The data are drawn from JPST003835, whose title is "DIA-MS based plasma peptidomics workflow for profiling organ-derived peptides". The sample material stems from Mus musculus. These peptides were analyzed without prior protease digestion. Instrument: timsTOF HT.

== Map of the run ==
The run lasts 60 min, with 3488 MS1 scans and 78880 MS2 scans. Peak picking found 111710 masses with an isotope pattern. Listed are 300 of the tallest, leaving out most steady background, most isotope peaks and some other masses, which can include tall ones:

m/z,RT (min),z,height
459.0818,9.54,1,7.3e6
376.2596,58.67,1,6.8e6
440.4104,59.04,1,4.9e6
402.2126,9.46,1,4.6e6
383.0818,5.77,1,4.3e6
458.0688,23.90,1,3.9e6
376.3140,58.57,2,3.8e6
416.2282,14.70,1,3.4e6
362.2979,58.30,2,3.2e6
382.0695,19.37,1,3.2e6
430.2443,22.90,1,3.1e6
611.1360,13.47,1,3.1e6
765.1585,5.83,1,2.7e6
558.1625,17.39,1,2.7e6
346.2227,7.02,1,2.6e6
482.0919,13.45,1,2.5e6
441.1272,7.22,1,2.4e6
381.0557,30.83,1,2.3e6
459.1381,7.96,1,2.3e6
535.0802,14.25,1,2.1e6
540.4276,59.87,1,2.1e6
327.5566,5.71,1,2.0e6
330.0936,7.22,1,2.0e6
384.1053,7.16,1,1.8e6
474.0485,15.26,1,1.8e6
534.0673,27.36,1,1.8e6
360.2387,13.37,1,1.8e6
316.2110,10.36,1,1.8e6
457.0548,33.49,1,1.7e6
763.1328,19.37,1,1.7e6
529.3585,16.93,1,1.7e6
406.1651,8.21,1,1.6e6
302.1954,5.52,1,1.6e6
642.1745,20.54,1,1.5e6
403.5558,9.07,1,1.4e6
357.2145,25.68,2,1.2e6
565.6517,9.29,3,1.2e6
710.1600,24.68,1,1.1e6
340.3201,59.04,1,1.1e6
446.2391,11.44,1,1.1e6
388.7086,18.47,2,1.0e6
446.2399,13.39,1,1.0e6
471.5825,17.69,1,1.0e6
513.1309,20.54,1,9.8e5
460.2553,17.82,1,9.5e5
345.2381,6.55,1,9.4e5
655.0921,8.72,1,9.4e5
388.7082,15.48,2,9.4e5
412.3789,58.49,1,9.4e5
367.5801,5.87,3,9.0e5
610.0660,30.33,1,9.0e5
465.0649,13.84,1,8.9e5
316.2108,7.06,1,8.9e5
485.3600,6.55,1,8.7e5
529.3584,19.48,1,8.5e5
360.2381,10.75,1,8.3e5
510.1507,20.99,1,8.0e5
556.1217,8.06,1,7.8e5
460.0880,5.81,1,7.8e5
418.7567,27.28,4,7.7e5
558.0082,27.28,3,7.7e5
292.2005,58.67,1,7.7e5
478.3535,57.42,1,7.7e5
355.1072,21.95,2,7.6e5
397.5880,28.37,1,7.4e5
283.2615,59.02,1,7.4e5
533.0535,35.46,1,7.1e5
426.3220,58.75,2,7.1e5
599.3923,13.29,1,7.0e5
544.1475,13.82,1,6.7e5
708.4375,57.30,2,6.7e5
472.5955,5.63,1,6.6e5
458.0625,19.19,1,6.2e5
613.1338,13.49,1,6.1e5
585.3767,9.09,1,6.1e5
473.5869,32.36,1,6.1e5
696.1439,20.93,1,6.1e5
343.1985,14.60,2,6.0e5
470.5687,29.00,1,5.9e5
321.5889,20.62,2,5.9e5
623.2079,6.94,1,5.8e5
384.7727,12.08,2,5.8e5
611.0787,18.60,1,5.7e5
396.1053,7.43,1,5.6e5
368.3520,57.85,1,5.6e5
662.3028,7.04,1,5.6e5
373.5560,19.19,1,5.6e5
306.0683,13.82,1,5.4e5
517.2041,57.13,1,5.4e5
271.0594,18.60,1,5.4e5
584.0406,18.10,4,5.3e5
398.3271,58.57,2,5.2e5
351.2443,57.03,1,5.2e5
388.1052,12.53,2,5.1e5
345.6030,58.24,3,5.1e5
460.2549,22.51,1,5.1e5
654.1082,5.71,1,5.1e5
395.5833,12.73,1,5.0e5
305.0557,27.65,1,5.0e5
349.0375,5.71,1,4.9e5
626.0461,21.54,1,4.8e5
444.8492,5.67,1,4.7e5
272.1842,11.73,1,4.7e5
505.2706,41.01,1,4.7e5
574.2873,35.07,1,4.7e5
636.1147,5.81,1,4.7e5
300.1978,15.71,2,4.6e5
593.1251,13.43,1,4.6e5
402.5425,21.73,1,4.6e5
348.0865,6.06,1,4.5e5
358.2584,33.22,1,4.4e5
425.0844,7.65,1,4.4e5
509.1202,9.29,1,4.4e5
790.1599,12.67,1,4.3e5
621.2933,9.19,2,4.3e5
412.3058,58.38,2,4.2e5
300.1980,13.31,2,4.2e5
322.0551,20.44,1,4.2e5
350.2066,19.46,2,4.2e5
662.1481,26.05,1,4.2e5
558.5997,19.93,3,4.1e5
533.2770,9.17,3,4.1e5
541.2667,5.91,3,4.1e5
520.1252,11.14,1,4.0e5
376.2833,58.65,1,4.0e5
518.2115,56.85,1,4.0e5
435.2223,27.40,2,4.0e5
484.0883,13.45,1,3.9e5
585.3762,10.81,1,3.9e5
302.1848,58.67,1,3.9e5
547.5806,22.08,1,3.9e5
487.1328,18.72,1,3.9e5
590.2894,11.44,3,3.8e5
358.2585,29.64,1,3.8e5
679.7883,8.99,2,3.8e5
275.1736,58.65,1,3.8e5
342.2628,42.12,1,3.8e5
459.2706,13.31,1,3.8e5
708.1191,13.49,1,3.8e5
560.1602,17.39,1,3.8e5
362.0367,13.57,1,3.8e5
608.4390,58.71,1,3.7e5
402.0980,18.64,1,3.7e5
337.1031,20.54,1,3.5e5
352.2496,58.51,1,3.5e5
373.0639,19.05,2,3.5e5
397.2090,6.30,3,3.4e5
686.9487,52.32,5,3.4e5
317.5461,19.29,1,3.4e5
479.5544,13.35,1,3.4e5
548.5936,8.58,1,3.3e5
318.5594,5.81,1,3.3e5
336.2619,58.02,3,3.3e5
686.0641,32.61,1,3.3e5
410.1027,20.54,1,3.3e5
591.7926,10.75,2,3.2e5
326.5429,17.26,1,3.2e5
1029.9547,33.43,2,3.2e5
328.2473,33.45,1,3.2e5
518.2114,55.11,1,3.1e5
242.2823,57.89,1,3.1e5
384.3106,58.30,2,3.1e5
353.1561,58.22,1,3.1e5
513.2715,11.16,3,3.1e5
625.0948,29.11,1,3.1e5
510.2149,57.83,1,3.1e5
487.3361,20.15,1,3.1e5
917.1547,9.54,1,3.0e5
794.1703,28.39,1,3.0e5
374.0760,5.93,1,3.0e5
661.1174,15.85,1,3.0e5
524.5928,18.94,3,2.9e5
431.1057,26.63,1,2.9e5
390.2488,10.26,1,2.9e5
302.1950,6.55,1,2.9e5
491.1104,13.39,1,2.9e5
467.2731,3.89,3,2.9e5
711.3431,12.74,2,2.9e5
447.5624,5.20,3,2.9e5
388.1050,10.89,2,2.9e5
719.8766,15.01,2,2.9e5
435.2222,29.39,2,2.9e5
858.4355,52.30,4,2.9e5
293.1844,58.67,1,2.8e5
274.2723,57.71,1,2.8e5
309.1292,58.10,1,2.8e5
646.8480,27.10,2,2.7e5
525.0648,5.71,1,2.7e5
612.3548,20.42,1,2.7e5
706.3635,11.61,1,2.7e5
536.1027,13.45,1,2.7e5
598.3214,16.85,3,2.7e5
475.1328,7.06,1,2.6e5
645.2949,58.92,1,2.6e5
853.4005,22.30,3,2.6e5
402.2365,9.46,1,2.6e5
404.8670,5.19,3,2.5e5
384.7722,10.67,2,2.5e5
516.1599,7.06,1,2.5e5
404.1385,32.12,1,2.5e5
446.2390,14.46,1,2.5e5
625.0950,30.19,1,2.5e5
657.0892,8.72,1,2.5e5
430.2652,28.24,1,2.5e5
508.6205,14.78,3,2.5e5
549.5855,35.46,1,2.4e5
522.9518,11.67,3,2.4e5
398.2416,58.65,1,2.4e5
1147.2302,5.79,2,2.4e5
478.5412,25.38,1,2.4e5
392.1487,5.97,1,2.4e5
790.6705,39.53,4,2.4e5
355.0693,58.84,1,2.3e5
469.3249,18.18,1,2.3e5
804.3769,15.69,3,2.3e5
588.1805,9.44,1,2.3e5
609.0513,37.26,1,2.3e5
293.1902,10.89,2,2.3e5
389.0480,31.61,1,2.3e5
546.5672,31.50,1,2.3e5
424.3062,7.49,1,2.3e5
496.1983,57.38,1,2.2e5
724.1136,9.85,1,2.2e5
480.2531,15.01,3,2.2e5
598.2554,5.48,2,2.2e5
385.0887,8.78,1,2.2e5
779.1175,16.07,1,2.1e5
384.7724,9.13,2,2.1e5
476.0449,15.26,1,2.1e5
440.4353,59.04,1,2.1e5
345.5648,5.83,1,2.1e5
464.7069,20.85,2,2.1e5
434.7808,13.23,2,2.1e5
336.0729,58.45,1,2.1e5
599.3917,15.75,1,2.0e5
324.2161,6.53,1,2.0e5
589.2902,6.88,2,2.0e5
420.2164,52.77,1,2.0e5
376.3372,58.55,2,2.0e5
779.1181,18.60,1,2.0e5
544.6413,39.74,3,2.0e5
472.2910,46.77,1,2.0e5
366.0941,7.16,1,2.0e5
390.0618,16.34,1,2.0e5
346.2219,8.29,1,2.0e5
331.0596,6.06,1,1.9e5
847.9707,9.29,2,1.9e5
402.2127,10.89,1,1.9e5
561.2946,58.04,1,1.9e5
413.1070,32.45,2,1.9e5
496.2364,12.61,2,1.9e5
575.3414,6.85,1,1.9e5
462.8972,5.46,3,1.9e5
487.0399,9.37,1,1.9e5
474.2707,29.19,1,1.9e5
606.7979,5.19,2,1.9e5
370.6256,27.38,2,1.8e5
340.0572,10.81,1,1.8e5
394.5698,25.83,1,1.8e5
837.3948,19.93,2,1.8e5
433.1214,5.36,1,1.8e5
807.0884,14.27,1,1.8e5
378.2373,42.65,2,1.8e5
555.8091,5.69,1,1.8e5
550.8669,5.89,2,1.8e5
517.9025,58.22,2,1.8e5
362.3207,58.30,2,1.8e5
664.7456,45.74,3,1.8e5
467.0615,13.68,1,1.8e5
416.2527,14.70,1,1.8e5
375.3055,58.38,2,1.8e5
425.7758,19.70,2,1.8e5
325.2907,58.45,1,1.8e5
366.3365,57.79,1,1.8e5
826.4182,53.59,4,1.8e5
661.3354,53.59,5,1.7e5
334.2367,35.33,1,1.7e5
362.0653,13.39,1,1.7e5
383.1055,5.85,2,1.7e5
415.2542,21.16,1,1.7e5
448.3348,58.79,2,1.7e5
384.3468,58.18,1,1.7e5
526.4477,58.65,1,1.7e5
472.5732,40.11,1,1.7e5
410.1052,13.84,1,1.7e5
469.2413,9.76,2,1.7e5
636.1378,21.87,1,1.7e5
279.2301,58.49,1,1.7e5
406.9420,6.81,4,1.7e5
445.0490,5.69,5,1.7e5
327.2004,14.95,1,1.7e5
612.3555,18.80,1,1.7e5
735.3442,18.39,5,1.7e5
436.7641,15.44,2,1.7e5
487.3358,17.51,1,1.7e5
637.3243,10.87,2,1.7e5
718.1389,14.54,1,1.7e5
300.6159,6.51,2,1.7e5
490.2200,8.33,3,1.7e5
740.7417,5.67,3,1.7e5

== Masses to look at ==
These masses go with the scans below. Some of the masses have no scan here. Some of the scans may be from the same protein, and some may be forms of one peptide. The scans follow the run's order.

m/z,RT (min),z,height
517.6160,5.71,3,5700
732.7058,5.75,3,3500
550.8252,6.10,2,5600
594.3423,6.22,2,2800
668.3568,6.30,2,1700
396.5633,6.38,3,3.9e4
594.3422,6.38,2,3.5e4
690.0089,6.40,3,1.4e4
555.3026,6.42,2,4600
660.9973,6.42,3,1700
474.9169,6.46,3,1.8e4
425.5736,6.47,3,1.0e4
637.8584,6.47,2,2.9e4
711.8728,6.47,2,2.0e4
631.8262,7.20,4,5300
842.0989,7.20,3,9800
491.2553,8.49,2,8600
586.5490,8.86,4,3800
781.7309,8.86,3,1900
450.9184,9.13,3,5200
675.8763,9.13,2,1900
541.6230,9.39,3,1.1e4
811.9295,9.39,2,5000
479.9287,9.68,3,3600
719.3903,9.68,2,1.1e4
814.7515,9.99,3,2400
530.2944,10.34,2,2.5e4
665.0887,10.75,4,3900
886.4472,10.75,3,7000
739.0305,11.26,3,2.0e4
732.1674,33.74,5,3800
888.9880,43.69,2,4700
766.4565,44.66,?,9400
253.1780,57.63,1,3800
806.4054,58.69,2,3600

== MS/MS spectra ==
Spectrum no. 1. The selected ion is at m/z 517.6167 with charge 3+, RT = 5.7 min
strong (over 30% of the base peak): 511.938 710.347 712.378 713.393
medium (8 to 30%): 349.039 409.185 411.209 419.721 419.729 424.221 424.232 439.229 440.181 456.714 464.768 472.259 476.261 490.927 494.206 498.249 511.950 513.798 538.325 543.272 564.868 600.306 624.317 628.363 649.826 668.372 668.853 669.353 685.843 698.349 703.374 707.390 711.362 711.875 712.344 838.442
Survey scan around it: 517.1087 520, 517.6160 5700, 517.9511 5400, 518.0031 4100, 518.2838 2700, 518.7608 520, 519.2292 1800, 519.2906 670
Peptide matches:
1) KSQGAQLKSYGQQK (90%)
Peak identities: y(7)-NH3(2+) 411.209; y(7)(2+) 419.721; b(9)(2+) 464.768; b(5) 472.259; y(8)(2+) 476.261; parent-NH3(3+) 511.938; b(6) 600.306; y(6) 710.347; y(13)(2+) 711.875; b(7) 713.393; y(7) 838.442

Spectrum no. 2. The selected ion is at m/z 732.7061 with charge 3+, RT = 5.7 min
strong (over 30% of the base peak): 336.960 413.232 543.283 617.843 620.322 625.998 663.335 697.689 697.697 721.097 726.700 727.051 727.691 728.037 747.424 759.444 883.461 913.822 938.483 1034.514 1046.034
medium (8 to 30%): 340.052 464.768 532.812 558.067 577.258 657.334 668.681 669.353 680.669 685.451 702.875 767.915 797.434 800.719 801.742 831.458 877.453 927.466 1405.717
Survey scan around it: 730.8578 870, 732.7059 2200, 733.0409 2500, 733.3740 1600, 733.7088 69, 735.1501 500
Peptide matches:
1) KSQGAQLKSYGQQKSQQQSS (90%)
Peak identities: b(9)(2+) 464.768; y(5) 577.258; b(13)(2+) 702.875; parent-H2O(3+) 726.700; b(17)(2+) 938.483; y(19)(2+) 1034.514; b(19)(2+) 1046.034

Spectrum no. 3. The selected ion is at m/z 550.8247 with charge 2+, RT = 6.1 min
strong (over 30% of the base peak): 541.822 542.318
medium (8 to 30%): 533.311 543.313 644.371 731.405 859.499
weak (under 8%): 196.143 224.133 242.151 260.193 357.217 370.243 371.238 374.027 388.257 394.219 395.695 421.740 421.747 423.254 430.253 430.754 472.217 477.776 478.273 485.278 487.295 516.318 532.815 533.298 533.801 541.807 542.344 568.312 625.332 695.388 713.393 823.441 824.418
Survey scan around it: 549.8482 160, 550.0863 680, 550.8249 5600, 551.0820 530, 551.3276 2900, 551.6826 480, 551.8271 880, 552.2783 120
Peptide matches:
1) QLKSQGAQLK (99%)
Peak identities: b(2) 242.151; y(2) 260.193; b(3) 370.243; y(3) 388.257; y(8)-NH3(2+) 421.740; y(8)(2+) 430.253; y(8)(2+) isotope 430.754; b(9)(2+) 477.776; y(9)-NH3(2+) 478.273; y(5) 516.318; parent-H2O(2+) 541.822; parent-NH3(2+) 542.318; b(5)-NH3 568.312; b(6)-NH3 625.332; y(6) 644.371; b(7)-H2O 695.388; b(7) 713.393; y(7) 731.405; b(8)-H2O 823.441; b(8)-NH3 824.418; y(8) 859.499

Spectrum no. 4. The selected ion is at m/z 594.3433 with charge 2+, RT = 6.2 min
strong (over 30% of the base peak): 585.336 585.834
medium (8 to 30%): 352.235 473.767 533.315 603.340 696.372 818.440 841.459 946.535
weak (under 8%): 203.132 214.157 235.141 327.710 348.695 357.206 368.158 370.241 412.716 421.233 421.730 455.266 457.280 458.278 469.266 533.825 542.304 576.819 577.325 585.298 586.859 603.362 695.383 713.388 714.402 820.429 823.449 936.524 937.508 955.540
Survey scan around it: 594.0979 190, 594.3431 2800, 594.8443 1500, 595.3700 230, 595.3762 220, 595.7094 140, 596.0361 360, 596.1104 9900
Relative to scan 3, this peptide measures about 87.04 Da heavier. The peaks in common include scan 3's b(3) and b(7). Moved by the same mass, divided by the ion's charge: that scan's y(7) to 818.440 (y(8) here), y(8) to 946.535 (y(9) here), y(8)(2+) to 473.767 (y(9)(2+) here).
Peptide matches:
1) QLKSQGAQLKS (99%)
Peak identities: a(2) 214.157; b(3)-H2O 352.235; b(7)(2+) 357.206; b(3) 370.241; b(8)-NH3(2+) 412.716; b(8)(2+) 421.233; b(4) 457.280; b(9)-NH3(2+) 469.266; y(9)(2+) 473.767; b(10)-NH3(2+) 533.315; b(5) 585.336; parent-NH3(2+) 585.834; y(6) 603.340; b(7)-H2O 695.383; b(7)-NH3 696.372; b(7) 713.388; y(8) 818.440; b(8)-H2O 823.449; b(8) 841.459; b(9)-H2O 936.524; b(9)-NH3 937.508; y(9) 946.535

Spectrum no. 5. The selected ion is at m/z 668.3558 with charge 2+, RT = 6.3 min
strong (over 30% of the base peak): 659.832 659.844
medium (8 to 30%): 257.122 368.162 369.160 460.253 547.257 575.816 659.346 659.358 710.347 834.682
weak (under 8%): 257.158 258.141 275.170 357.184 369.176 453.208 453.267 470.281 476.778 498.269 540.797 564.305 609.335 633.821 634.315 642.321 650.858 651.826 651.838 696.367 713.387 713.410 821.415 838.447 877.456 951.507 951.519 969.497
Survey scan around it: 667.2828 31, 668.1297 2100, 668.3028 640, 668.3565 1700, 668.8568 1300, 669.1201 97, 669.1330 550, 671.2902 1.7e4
Against scan 1, this peptide measures about 215.13 Da lighter. Shared peaks include scan 1's y(6) and y(7). Shifted by that mass: scan 1's b(5) to 257.122 (b(3) here), b(7) to 498.269 (b(5) here).
Peptide matches:
1) QGAQLKSYGQQK (99%)
Peak identities: b(3) 257.122; y(2)-NH3 258.141; y(2) 275.170; b(4)-NH3 368.162; y(4) 460.253; b(5) 498.269; y(10)(2+) 575.816; b(6)-NH3 609.335; parent-H2O(2+) 659.346; parent-NH3(2+) 659.844; b(7)-NH3 696.367; y(6) 710.347; b(7) 713.387; y(7)-NH3 821.415; y(7) 838.447; y(8) 951.519

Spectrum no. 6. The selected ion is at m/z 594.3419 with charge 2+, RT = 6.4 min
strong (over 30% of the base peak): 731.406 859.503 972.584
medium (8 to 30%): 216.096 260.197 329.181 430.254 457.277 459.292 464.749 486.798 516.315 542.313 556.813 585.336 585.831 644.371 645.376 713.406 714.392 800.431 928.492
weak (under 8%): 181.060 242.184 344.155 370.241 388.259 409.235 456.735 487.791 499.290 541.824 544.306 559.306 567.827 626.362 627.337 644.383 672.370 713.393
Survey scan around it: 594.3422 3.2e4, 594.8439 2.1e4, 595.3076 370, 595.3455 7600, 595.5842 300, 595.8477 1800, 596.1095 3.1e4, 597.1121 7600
Relative to scan 3, this peptide measures about 87.03 Da heavier. The peaks in common include scan 3's y(2), y(3), y(5), y(6), y(7), y(8) and y(8)(2+). Shifted by that mass: scan 3's b(2) to 329.181 (b(3) here), b(3) to 457.277 (b(4) here), b(7) to 800.431 (b(8) here).
Peptide matches:
1) SQLKSQGAQLK (99%)
Peak identities: b(2) 216.096; y(2) 260.197; b(3) 329.181; int SQGA 344.155; y(3) 388.259; y(8)(2+) 430.254; b(4) 457.277; y(4) 459.292; b(9)(2+) 464.749; y(9)(2+) 486.798; y(5)-NH3 499.290; y(5) 516.315; y(10)-H2O(2+) 541.824; y(10)-NH3(2+) 542.313; b(5) 544.306; parent-H2O(2+) 585.336; parent-NH3(2+) 585.831; y(6)-NH3 627.337; y(6) 644.371; b(6) 672.370; y(7)-H2O 713.393; y(7)-NH3 714.392; y(7) 731.406; b(8) 800.431; y(8) 859.503; b(9) 928.492; y(9) 972.584

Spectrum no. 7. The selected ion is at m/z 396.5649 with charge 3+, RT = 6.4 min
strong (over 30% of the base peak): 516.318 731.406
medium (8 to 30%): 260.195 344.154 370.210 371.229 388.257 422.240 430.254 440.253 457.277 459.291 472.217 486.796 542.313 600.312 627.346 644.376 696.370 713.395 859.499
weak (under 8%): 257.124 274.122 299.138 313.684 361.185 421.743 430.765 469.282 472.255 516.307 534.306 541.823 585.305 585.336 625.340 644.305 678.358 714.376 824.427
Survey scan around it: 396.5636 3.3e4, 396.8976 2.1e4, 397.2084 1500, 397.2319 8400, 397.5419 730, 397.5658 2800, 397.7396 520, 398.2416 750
The same neutral mass as scan 6, in a different charge state and at about the same time. The peaks in common include that scan's y(3), y(4), y(5), y(6), y(7), y(8), y(8)(2+) and y(9)(2+).
Peptide matches:
1) SQLKSQGAQLK (99%)
Peak identities: int QGA 257.124; y(2) 260.195; int GAQL 370.210; y(3)-NH3 371.229; y(3) 388.257; y(8)-NH3(2+) 421.743; y(8)(2+) 430.254; b(4)-NH3 440.253; b(4) 457.277; y(4) 459.291; y(9)(2+) 486.796; y(5) 516.318; y(10)-H2O(2+) 541.823; y(10)-NH3(2+) 542.313; y(6)-NH3 627.346; y(6) 644.376; y(7)-H2O 713.395; y(7)-NH3 714.376; y(7) 731.406; y(8) 859.499

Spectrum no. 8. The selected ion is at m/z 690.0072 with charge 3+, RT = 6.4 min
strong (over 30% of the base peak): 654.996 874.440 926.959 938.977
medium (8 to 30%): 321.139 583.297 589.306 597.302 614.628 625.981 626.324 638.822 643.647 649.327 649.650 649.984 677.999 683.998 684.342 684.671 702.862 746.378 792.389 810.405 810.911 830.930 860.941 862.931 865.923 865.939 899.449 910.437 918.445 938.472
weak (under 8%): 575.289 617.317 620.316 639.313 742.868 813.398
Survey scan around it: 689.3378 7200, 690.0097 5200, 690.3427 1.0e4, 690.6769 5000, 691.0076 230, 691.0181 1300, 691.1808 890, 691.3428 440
Peptide matches:
1) SQGAQLKSYGQQKSQQQSS (90%)
Peak identities: y(3) 321.139; b(12)(2+) 638.822; parent-H2O(3+) 683.998; parent-NH3(3+) 684.342; parent-NH3(3+) isotope 684.671; b(13)(2+) 702.862; b(14)(2+) 746.378; y(7) 792.389; b(15)(2+) 810.405; y(15)(2+) 862.931; b(16)-NH3(2+) 865.923; b(16)(2+) 874.440; y(17)-NH3(2+) 918.445; y(17)(2+) 926.959; b(17)(2+) 938.472; b(17)(2+) isotope 938.977

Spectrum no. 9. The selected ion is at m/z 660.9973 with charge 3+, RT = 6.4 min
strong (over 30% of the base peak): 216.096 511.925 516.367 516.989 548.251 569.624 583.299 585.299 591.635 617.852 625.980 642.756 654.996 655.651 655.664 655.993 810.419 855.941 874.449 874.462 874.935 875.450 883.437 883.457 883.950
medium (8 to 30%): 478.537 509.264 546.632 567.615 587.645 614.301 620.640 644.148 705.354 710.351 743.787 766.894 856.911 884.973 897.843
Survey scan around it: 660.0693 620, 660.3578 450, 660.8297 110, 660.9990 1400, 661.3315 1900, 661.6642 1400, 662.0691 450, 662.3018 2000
Relative to scan 8, this peptide measures about 87.03 Da lighter. The peaks in common include scan 8's b(15)(2+) and b(16)(2+). Shifted by that mass, divided by the ion's charge: scan 8's y(7) to 705.354 (y(6) here), y(17)(2+) to 883.437 (y(16)(2+) here).
Peptide matches:
1) SQGAQLKSYGQQKSQQQS (90%)
Peak identities: b(2) 216.096; b(6) 585.299; parent-H2O(3+) 654.996; y(6) 705.354; b(15)(2+) 810.419; b(16)(2+) 874.449; y(16)-NH3(2+) 874.935; y(16)(2+) 883.437

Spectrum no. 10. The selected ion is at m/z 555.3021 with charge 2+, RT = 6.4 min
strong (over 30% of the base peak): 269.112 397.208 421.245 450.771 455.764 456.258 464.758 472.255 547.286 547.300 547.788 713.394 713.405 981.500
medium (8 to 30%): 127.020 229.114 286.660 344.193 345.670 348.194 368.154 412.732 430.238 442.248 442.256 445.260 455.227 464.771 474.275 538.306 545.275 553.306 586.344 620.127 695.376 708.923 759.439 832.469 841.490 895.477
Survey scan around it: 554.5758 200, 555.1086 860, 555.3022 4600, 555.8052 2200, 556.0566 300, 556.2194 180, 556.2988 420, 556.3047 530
Compared with scan 1, the neutral mass is about 441.24 Da lighter. The peaks in common include scan 1's b(5) and b(7). Moved by the same mass: that scan's y(6) to 269.112 (y(2) here), y(7) to 397.208 (y(3) here).
Peptide matches:
1) KSQGAQLKSY (99%)
Peak identities: y(2) 269.112; b(3) 344.193; b(7)-H2O(2+) 348.194; y(3) 397.208; b(8)-NH3(2+) 412.732; b(8)(2+) 421.245; b(5)-NH3 455.227; b(9)-H2O(2+) 455.764; b(5) 472.255; b(7) 713.394; b(8) 841.490; y(9) 981.500

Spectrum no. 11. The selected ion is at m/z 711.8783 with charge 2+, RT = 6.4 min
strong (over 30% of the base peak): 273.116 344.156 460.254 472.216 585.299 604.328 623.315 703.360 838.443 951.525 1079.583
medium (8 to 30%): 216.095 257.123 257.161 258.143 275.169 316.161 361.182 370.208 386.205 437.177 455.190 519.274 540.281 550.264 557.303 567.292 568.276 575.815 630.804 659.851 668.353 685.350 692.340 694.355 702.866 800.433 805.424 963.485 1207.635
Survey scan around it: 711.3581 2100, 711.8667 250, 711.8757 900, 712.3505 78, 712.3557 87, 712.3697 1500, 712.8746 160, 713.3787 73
Compared with scan 5, the neutral mass is about 87.04 Da heavier. Recurring here: that scan's y(2), y(4), y(7), y(8) and y(10)(2+). Shifted by that mass: that scan's b(7) to 800.433 (b(8) here).
Peptide matches:
1) SQGAQLKSYGQQK (90%)
Peak identities: b(2) 216.095; int QQ 257.123; y(2)-H2O 257.161; y(2)-NH3 258.143; b(3) 273.116; y(2) 275.169; a(4) 316.161; b(4) 344.156; int GAQL 370.208; y(3)-NH3 386.205; b(5)-NH3 455.190; y(4) 460.254; b(5) 472.216; a(6) 557.303; b(6)-H2O 567.292; b(6)-NH3 568.276; y(10)(2+) 575.815; b(6) 585.299; y(11)(2+) 604.328; y(5) 623.315; y(12)-NH3(2+) 659.851; y(12)(2+) 668.353; y(6)-H2O 692.340; parent-H2O(2+) 702.866; parent-NH3(2+) 703.360; b(8) 800.433; y(7) 838.443; y(8) 951.525; b(9) 963.485; y(9) 1079.583; y(11) 1207.635

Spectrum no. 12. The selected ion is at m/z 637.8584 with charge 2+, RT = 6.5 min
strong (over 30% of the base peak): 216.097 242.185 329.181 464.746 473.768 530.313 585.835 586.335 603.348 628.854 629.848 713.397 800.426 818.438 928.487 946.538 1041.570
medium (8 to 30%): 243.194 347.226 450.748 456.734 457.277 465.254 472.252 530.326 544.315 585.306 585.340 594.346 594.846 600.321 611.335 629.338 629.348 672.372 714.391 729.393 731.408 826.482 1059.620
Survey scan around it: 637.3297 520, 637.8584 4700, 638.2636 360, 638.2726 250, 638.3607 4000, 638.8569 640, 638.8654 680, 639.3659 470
Against scan 7, this peptide measures about 87.03 Da heavier. The peaks in common include scan 7's b(4). Moved by the same mass: that scan's y(2) to 347.226 (y(3) here), y(5) to 603.348 (y(6) here), y(6) to 731.408 (y(7) here), y(7) to 818.438 (y(8) here), y(8) to 946.538 (y(9) here).
Peptide matches:
1) SQLKSQGAQLKS (99%)
Peak identities: b(2) 216.097; int LK 242.185; b(3) 329.181; y(3) 347.226; b(4) 457.277; b(9)(2+) 464.746; y(9)-NH3(2+) 465.254; y(9)(2+) 473.768; y(10)(2+) 530.313; b(5) 544.315; b(11)(2+) 585.340; y(11)-NH3(2+) 585.835; y(11)-NH3(2+) isotope 586.335; y(11)(2+) 594.346; y(11)(2+) isotope 594.846; y(6) 603.348; parent-H2O(2+) 628.854; parent-NH3(2+) 629.348; b(6) 672.372; y(7)-H2O 713.397; y(7)-NH3 714.391; b(7) 729.393; y(7) 731.408; b(8) 800.426; y(8) 818.438; b(9) 928.487; y(9) 946.538; b(10) 1041.570; y(10) 1059.620

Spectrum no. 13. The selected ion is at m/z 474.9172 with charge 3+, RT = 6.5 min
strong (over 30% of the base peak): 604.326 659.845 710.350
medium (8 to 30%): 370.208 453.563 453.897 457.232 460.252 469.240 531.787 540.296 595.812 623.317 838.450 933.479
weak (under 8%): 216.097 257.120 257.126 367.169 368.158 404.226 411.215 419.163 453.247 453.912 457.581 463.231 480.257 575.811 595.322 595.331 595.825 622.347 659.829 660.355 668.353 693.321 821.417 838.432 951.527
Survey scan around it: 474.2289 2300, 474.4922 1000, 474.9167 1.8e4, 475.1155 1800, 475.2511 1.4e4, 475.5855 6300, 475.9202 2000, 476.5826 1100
The same neutral mass as scan 11, in a different charge state and at about the same time. Recurring here: scan 11's b(2), y(4), y(5), y(7), y(8), y(10)(2+), y(11)(2+) and y(12)(2+).
Peptide matches:
1) SQGAQLKSYGQQK (99%)
Peak identities: b(2) 216.097; int QQ 257.126; int GAQL 370.208; y(7)-NH3(2+) 411.215; y(4) 460.252; parent-NH3(3+) 469.240; y(9)-NH3(2+) 531.787; y(9)(2+) 540.296; y(10)(2+) 575.811; y(11)-H2O(2+) 595.322; y(11)-NH3(2+) 595.812; y(11)-H2O(2+) isotope 595.825; y(11)(2+) 604.326; y(5) 623.317; y(12)-NH3(2+) 659.845; y(12)(2+) 668.353; y(6)-NH3 693.321; y(6) 710.350; y(7)-NH3 821.417; y(7) 838.450; y(8) 951.527

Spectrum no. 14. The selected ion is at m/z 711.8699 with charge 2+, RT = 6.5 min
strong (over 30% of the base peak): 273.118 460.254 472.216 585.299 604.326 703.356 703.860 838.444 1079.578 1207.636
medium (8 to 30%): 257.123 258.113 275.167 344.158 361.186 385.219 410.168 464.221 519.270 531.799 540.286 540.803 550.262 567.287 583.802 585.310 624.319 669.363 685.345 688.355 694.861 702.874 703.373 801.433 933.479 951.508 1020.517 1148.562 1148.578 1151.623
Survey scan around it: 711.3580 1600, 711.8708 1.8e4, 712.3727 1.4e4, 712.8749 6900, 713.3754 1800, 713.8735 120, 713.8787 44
The same neutral mass as scan 13, at another charge and at about the same time. The peaks in common include scan 13's y(4), y(7), y(8), y(9)(2+) and y(11)(2+).
Peptide matches:
1) SQGAQLKSYGQQK (99%)
Peak identities: int QQ 257.123; b(3) 273.118; y(2) 275.167; b(4) 344.158; y(3)-H2O 385.219; y(4) 460.254; b(5) 472.216; y(9)(2+) 540.286; b(6)-H2O 567.287; b(6) 585.299; y(11)(2+) 604.326; parent-H2O(2+) 702.874; parent-NH3(2+) 703.356; parent-NH3(2+) isotope 703.860; y(7) 838.444; y(8) 951.508; b(10) 1020.517; y(9) 1079.578; b(11) 1148.562; y(11) 1207.636

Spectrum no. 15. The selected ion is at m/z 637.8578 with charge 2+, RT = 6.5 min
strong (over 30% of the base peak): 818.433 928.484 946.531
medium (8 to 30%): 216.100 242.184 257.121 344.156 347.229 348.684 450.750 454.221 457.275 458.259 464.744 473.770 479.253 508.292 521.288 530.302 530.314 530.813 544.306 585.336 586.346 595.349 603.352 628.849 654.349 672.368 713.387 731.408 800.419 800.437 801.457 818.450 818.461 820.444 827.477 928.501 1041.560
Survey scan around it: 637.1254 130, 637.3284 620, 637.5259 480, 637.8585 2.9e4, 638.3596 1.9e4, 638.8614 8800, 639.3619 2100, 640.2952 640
Same precursor as scan 12 and at about the same time. Recurring here: scan 12's b(11)(2+), y(3), y(6), y(7), y(8), y(9), y(9)(2+) and y(10)(2+).
Peptide matches:
1) SQLKSQGAQLKS (99%)
Peak identities: b(2) 216.100; int LK 242.184; int SQGA 344.156; y(3) 347.229; b(4) 457.275; y(4)-NH3 458.259; b(9)(2+) 464.744; y(9)(2+) 473.770; b(10)(2+) 521.288; y(10)(2+) 530.314; y(10)(2+) isotope 530.813; b(5) 544.306; b(11)(2+) 585.336; y(6) 603.352; parent-H2O(2+) 628.849; b(6)-H2O 654.349; b(6) 672.368; y(7)-H2O 713.387; y(7) 731.408; b(8) 800.419; y(8) 818.433; b(9) 928.484; y(9) 946.531; b(10) 1041.560

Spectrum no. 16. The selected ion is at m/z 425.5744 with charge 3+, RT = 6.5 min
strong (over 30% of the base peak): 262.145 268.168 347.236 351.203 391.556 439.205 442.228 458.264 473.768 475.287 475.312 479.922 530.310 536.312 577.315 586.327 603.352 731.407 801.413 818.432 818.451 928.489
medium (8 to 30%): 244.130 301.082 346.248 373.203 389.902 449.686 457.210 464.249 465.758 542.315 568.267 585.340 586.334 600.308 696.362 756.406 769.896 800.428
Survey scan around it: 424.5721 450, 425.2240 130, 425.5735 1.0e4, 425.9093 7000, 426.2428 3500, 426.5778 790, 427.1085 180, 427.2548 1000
Same neutral mass as scan 15, in a different charge state and at about the same time. Shared peaks include that scan's b(9), b(11)(2+), y(3), y(6), y(7), y(8), y(9)(2+) and y(10)(2+).
Peptide matches:
1) SQLKSQGAQLKS (99%)
Peak identities: y(3) 347.236; y(4)-NH3 458.264; y(9)(2+) 473.768; y(4) 475.287; y(10)(2+) 530.310; b(11)(2+) 585.340; y(6)-NH3 586.327; y(6) 603.352; y(7) 731.407; b(8) 800.428; y(8)-NH3 801.413; y(8) 818.432; b(9) 928.489

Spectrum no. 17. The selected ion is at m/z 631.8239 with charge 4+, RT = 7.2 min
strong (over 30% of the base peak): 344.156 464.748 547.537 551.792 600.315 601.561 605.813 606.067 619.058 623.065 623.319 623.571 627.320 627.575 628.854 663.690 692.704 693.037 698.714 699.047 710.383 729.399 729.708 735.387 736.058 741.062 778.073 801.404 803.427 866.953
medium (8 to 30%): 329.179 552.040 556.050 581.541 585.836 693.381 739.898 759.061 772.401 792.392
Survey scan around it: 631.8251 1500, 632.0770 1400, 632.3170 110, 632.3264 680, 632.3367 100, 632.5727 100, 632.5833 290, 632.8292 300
Against scan 12, the neutral mass is about 1249.56 Da heavier. Shared peaks include scan 12's b(3), b(7) and b(9)(2+).
Peptide matches:
1) SQLKSQGAQLKSYGQQKSQQQSS (90%)
Peak identities: b(3) 329.179; int SQQ 344.156; b(9)(2+) 464.748; parent-H2O(4+) 627.320; parent-NH3(4+) 627.575; b(12)(2+) 628.854; b(19)(3+) 692.704; b(19)(3+) isotope 693.037; b(13)(2+) 710.383; b(7) 729.399; b(20)(3+) 735.387; b(21)(3+) 778.073; y(7) 792.392; b(16)(2+) 866.953

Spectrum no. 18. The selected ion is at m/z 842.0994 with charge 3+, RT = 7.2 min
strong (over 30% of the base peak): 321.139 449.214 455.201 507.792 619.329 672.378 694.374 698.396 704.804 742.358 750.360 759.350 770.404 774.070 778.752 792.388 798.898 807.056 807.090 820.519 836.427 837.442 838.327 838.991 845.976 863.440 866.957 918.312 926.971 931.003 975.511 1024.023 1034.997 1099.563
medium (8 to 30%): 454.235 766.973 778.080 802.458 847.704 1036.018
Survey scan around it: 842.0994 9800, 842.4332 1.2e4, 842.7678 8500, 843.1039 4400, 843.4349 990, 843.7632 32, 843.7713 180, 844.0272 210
Relative to scan 8, the neutral mass is about 456.28 Da heavier. The peaks in common include that scan's y(3), y(7) and y(17)(2+). Shifted by that mass, divided by the ion's charge: scan 8's b(12)(2+) to 866.957 (b(16)(2+) here), b(13)(2+) to 931.003 (b(17)(2+) here).
Peptide matches:
1) SQLKSQGAQLKSYGQQKSQQQSS (90%)
Peak identities: y(3) 321.139; b(6) 672.378; y(13)(2+) 742.358; y(21)(3+) 770.404; y(7) 792.388; y(14)(2+) 798.898; parent-NH3(3+) 836.427; b(16)(2+) 866.957; y(17)(2+) 926.971; b(17)(2+) 931.003

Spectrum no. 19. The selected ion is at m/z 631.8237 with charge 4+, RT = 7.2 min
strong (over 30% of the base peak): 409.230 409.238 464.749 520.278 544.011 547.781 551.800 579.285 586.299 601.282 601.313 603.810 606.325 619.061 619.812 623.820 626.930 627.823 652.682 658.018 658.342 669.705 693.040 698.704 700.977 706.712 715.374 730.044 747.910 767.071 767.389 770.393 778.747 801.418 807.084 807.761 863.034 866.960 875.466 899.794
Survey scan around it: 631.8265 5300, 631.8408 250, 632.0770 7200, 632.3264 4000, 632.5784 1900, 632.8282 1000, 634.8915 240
Peptide matches:
1) SQLKSQGAQLKSYGQQKSQQQSS (60%)
Peak identities: b(9)(2+) 464.749; y(21)(3+) 770.393; b(22)(3+) 807.084; b(16)(2+) 866.960

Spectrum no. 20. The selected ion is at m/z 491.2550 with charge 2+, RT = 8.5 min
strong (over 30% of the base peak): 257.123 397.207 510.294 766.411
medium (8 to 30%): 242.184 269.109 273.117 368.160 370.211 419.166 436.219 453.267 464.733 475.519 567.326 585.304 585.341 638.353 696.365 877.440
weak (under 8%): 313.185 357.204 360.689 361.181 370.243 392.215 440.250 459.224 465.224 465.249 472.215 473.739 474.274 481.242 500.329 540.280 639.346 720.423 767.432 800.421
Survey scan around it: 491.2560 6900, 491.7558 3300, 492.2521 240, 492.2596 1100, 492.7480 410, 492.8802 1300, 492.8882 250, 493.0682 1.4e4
Against scan 10, the neutral mass is about 128.09 Da lighter. Recurring here: scan 10's y(2) and y(3). Shifted by that mass, divided by the ion's charge: scan 10's b(7) to 585.304 (b(6) here), b(8)(2+) to 357.204 (b(7)(2+) here).
Peptide matches:
1) SQGAQLKSY (99%)
Peak identities: int LK 242.184; int QGA 257.123; y(2) 269.109; b(3) 273.117; int AQL 313.185; b(7)(2+) 357.204; int GAQL 370.211; int QLK 370.243; y(3) 397.207; b(5) 472.215; y(4) 510.294; b(6) 585.304; y(5) 638.353; b(7)-NH3 696.365; y(7) 766.411; b(8) 800.421; y(8)-NH3 877.440

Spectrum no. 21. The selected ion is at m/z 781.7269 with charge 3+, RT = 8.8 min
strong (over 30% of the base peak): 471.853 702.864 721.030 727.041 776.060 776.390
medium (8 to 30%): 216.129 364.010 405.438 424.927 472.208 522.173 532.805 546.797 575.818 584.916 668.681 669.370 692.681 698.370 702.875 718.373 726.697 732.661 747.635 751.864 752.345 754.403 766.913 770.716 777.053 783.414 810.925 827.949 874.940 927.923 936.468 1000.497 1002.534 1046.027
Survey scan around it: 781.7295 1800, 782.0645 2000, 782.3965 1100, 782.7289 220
Peptide matches:
1) KSQGAQLKSYGQQKSQQQSSF (90%)
Peak identities: b(13)(2+) 702.864; b(14)(2+) 766.913; parent-NH3(3+) 776.060; parent-NH3(3+) isotope 776.390; y(16)(2+) 936.468; y(18)(2+) 1000.497; b(19)(2+) 1046.027

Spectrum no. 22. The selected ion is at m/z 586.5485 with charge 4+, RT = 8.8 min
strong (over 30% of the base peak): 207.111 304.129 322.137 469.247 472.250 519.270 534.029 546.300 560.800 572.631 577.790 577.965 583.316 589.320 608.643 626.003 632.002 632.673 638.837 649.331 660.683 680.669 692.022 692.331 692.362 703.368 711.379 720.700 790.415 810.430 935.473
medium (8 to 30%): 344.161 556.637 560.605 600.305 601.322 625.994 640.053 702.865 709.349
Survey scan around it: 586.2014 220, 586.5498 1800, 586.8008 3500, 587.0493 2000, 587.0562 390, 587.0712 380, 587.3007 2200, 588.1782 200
Peptide matches:
1) KSQGAQLKSYGQQKSQQQSSF (90%)
Peak identities: y(3)-H2O 322.137; b(5) 472.250; b(10)(2+) 546.300; b(16)(3+) 583.316; b(6) 600.305; b(17)(3+) 625.994; b(12)(2+) 638.837; b(13)(2+) 702.865; b(15)(2+) 810.430

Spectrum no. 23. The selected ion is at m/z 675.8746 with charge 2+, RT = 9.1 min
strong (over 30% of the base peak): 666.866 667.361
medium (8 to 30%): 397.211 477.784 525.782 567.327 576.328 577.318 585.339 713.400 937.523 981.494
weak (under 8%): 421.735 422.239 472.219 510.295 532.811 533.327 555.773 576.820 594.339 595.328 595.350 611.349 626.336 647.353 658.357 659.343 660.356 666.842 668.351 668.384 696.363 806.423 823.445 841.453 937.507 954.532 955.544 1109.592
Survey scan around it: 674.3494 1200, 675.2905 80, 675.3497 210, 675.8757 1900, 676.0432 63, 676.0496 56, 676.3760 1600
Relative to scan 4, this peptide measures about 163.06 Da heavier. The peaks in common include scan 4's b(5), b(7) and b(8). Shifted by that mass: scan 4's y(8) to 981.494 (y(9) here), y(9) to 1109.592 (y(10) here).
Peptide matches:
1) QLKSQGAQLKSY (99%)
Peak identities: y(3) 397.211; y(4) 510.295; b(10)-H2O(2+) 532.811; b(5)-H2O 567.327; b(11)-H2O(2+) 576.328; b(11)-NH3(2+) 576.820; b(5) 585.339; parent-H2O(2+) 666.866; parent-NH3(2+) 667.361; b(7)-NH3 696.363; b(7) 713.400; b(8)-H2O 823.445; b(8) 841.453; b(9)-NH3 937.507; b(9) 954.532; y(9) 981.494; y(10) 1109.592

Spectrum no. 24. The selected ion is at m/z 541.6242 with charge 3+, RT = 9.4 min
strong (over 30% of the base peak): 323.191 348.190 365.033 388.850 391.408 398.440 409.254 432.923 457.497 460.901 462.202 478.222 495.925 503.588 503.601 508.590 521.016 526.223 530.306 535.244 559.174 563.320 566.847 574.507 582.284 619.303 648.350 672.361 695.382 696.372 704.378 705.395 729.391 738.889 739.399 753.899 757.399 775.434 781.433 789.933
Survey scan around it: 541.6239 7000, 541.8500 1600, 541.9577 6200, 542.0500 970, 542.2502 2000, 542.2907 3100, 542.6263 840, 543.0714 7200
Against scan 12, the neutral mass is about 348.15 Da heavier. Recurring here: that scan's b(6) and b(7). Shifted by that mass, divided by the ion's charge: that scan's y(10)(2+) to 704.378 (y(13)(2+) here).
Peptide matches:
1) SQLKSQGAQLKSYGQ (90%)
Peak identities: y(6)(2+) 348.190; y(5) 582.284; b(6) 672.361; y(13)-H2O(2+) 695.382; y(13)(2+) 704.378; b(7) 729.391; b(14)(2+) 738.889

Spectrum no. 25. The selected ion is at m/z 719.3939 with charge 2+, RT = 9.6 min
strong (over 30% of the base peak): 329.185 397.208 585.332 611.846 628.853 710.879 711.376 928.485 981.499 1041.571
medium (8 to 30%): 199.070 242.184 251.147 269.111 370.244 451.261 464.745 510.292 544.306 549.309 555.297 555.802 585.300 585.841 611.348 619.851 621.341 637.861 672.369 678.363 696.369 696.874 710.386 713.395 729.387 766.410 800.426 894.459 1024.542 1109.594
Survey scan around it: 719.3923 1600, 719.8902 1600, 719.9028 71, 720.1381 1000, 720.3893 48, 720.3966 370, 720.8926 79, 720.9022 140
Compared with scan 23, this peptide measures about 87.04 Da heavier. Recurring here: that scan's y(3), y(4), y(9) and y(10). Moved by the same mass: scan 23's b(5) to 672.369 (b(6) here), b(7) to 800.426 (b(8) here), b(8) to 928.485 (b(9) here), b(9) to 1041.571 (b(10) here).
Peptide matches:
1) SQLKSQGAQLKSY (99%)
Peak identities: b(2)-NH3 199.070; int LK 242.184; y(2) 269.111; b(3) 329.185; int QLK 370.244; y(3) 397.208; b(9)(2+) 464.745; y(4) 510.292; b(5) 544.306; y(10)(2+) 555.297; y(10)(2+) isotope 555.802; b(11)(2+) 585.332; y(11)(2+) 611.846; b(12)-H2O(2+) 619.851; b(12)(2+) 628.853; b(6) 672.369; parent-H2O(2+) 710.386; parent-NH3(2+) 710.879; b(7)-H2O 711.376; b(7) 729.387; y(7) 766.410; b(8) 800.426; y(8) 894.459; b(9) 928.485; y(9) 981.499; b(10)-NH3 1024.542; b(10) 1041.571; y(10) 1109.594

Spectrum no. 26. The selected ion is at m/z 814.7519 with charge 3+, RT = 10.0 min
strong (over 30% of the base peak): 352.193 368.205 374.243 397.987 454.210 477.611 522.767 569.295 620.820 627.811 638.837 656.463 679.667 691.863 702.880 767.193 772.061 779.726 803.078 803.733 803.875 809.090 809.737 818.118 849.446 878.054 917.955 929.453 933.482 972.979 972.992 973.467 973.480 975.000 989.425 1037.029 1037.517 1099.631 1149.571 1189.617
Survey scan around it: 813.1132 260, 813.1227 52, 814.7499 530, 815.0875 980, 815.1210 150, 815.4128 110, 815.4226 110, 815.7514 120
Peptide matches:
1) GAQLKSYGQQKSQQQSSFSQVK (90%)
Peak identities: b(4)-H2O 352.193; y(3) 374.243; b(10)-NH3(2+) 522.767; b(12)(2+) 638.837; y(20)(3+) 772.061; parent-NH3(3+) 809.090; b(17)(2+) 917.955; y(16)(2+) 929.453; b(9) 933.482; y(17)(2+) 972.979; y(17)(2+) isotope 973.480; y(18)(2+) 1037.029; y(10)-NH3 1149.571; b(11) 1189.617

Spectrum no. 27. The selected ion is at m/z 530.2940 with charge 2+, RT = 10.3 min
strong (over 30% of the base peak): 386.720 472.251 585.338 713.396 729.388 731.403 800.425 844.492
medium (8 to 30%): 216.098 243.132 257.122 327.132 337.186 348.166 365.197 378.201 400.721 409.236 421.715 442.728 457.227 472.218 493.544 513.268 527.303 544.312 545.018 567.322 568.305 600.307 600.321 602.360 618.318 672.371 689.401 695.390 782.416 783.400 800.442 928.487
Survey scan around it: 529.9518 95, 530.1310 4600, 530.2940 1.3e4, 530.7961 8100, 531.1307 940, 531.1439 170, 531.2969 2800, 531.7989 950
Relative to scan 6, this peptide measures about 128.10 Da lighter. The peaks in common include scan 6's b(2), b(5), b(6), b(8) and b(9). Moved by the same mass: scan 6's y(8) to 731.403 (y(7) here), y(9) to 844.492 (y(8) here).
Peptide matches:
1) SQLKSQGAQL (99%)
Peak identities: b(2) 216.098; y(2)-NH3 243.132; b(7)(2+) 365.197; b(8)(2+) 400.721; b(5) 544.312; b(6) 672.371; y(7)-H2O 713.396; b(7) 729.388; y(7) 731.403; b(8)-H2O 782.416; b(8)-NH3 783.400; b(8) 800.425; y(8) 844.492; b(9) 928.487

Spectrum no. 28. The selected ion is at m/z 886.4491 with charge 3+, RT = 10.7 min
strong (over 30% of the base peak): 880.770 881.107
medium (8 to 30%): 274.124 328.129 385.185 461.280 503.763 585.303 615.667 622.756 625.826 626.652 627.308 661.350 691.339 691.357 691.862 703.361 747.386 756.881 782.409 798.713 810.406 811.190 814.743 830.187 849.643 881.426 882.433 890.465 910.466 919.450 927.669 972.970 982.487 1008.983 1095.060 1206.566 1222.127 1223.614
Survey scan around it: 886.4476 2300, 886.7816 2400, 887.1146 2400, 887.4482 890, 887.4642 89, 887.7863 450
Peptide matches:
1) SQGAQLKSYGQQKSQQQSSFSQVK (90%)
Peak identities: int QQQ 385.185; y(4) 461.280; b(6) 585.303; y(11)(2+) 627.308; y(12)(2+) 691.357; y(12)(2+) isotope 691.862; y(7) 782.409; b(15)(2+) 810.406; parent-NH3(3+) 880.770; parent-NH3(3+) isotope 881.107; y(8) 910.466; y(17)(2+) 972.970; b(22)(2+) 1206.566

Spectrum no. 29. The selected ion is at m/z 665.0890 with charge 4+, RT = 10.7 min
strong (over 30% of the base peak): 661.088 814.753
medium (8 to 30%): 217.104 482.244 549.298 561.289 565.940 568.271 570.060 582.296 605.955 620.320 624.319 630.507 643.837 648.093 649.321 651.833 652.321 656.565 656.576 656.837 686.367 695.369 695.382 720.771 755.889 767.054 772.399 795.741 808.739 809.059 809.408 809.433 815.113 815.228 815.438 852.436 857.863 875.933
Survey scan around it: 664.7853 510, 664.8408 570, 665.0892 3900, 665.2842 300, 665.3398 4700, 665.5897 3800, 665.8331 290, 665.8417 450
Peptide matches:
1) SQGAQLKSYGQQKSQQQSSFSQVK (60%)
Peak identities: b(9)(2+) 482.244; b(6)-NH3 568.271; y(6) 695.369; b(7)-H2O 695.382; y(21)(3+) 795.741; y(22)(3+) 814.753

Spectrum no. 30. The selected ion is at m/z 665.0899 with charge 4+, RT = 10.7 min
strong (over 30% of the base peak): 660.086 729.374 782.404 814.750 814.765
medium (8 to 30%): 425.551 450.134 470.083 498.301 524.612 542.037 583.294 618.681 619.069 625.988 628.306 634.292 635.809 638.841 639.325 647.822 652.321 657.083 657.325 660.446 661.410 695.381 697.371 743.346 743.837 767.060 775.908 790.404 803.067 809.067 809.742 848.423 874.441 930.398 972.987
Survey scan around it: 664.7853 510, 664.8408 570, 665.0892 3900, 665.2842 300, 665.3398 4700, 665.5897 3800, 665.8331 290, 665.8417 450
Peptide matches:
1) SQGAQLKSYGQQKSQQQSSFSQVK (90%)
Peak identities: b(16)(3+) 583.294; b(17)(3+) 625.988; y(6) 695.381; y(19)(3+) 729.374; y(7) 782.404; y(22)(3+) 814.750; b(16)(2+) 874.441; y(17)(2+) 972.987

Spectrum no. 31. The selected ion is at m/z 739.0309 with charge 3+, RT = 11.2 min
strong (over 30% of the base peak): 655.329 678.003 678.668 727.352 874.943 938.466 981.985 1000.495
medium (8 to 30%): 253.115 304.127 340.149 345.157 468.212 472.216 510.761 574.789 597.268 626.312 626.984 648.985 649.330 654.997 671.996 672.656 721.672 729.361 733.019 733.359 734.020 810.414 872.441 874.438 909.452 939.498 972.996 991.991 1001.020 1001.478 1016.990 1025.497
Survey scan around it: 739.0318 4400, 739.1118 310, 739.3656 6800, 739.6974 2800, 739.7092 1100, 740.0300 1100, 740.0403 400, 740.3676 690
Compared with scan 21, this peptide measures about 128.09 Da lighter. The peaks in common include scan 21's y(18)(2+). Moved by the same mass, divided by the ion's charge: that scan's b(19)(2+) to 981.985 (b(18)(2+) here), y(16)(2+) to 872.441 (y(15)(2+) here).
Peptide matches:
1) SQGAQLKSYGQQKSQQQSSF (90%)
Peak identities: y(2) 253.115; y(3) 340.149; y(4) 468.212; b(5) 472.216; b(10)(2+) 510.761; b(11)(2+) 574.789; parent-H2O(3+) 733.019; parent-NH3(3+) 733.359; b(15)(2+) 810.414; y(15)(2+) 872.441; b(16)(2+) 874.438; b(17)(2+) 938.466; b(18)-H2O(2+) 972.996; b(18)(2+) 981.985; y(18)-NH3(2+) 991.991; y(18)(2+) 1000.495; b(19)-NH3(2+) 1016.990; b(19)(2+) 1025.497

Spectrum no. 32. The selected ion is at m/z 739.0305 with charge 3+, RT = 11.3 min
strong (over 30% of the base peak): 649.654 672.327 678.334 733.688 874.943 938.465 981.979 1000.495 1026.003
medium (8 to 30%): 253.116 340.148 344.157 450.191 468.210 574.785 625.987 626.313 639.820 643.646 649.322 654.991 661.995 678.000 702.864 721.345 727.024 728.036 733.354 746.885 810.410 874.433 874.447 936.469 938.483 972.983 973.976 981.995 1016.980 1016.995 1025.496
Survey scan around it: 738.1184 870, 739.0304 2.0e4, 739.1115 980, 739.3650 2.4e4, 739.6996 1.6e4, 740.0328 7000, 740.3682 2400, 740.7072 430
Same precursor as scan 31 and at about the same time. The peaks in common include scan 31's b(16)(2+), b(17)(2+), b(18)(2+), b(19)(2+), y(2), y(3), y(4) and y(18)(2+).
Peptide matches:
1) SQGAQLKSYGQQKSQQQSSF (90%)
Peak identities: y(2) 253.116; y(3) 340.148; b(4) 344.157; y(4)-H2O 450.191; y(4) 468.210; b(11)(2+) 574.785; b(13)(2+) 702.864; parent-NH3(3+) 733.354; b(15)(2+) 810.410; b(16)(2+) 874.433; y(16)(2+) 936.469; b(17)(2+) 938.465; b(18)-H2O(2+) 972.983; b(18)(2+) 981.979; y(18)(2+) 1000.495; b(19)-NH3(2+) 1016.995; b(19)(2+) 1025.496; b(19)(2+) isotope 1026.003

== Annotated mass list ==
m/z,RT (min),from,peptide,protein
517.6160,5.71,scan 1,KSQGAQLKSYGQQK,Semg1
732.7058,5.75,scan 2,KSQGAQLKSYGQQKSQQQSS,Semg1
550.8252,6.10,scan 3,QLKSQGAQLK,Semg1
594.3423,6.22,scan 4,QLKSQGAQLKS,Semg1
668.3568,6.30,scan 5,QGAQLKSYGQQK,Semg1
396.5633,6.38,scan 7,SQLKSQGAQLK,Semg1
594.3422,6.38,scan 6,SQLKSQGAQLK,Semg1
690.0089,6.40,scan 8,SQGAQLKSYGQQKSQQQSS,Semg1
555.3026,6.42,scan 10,KSQGAQLKSY,Semg1
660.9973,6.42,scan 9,SQGAQLKSYGQQKSQQQS,Semg1
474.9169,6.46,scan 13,SQGAQLKSYGQQK,Semg1
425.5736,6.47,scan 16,SQLKSQGAQLKS,Semg1
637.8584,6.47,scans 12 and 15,SQLKSQGAQLKS,Semg1
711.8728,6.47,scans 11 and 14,SQGAQLKSYGQQK,Semg1
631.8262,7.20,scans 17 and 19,SQLKSQGAQLKSYGQQKSQQQSS,Semg1
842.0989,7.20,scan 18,SQLKSQGAQLKSYGQQKSQQQSS,Semg1
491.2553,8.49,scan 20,SQGAQLKSY,Semg1
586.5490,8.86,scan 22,KSQGAQLKSYGQQKSQQQSSF,Semg1
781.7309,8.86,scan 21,KSQGAQLKSYGQQKSQQQSSF,Semg1
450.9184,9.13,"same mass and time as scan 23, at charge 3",QLKSQGAQLKSY,Semg1
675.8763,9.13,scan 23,QLKSQGAQLKSY,Semg1
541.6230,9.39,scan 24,SQLKSQGAQLKSYGQ,Semg1
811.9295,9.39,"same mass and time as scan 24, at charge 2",SQLKSQGAQLKSYGQ,Semg1
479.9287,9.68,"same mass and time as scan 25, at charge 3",SQLKSQGAQLKSY,Semg1
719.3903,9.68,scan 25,SQLKSQGAQLKSY,Semg1
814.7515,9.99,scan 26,GAQLKSYGQQKSQQQSSFSQVK,Semg1
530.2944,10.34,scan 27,SQLKSQGAQL,Semg1
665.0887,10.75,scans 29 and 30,SQGAQLKSYGQQKSQQQSSFSQVK,Semg1
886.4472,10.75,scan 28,SQGAQLKSYGQQKSQQQSSFSQVK,Semg1
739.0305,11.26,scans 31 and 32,SQGAQLKSYGQQKSQQQSSF,Semg1
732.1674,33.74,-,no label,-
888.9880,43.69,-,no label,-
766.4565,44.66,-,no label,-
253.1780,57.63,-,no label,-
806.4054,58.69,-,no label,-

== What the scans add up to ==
- Scans 1, 2, 3, 4, 5, 6, 7, 8, 9, 10, 11, 12, 13, 14, 15, 16, 17, 18, 20, 21, 22, 23, 24, 25, 26, 27, 28, 30, 31 and 32: 21 peptides of Svs2 protein (Semg1, Q3B802). These scans cover residues 231-258 of its 409 residues. Scans 19 and 29 may belong here too.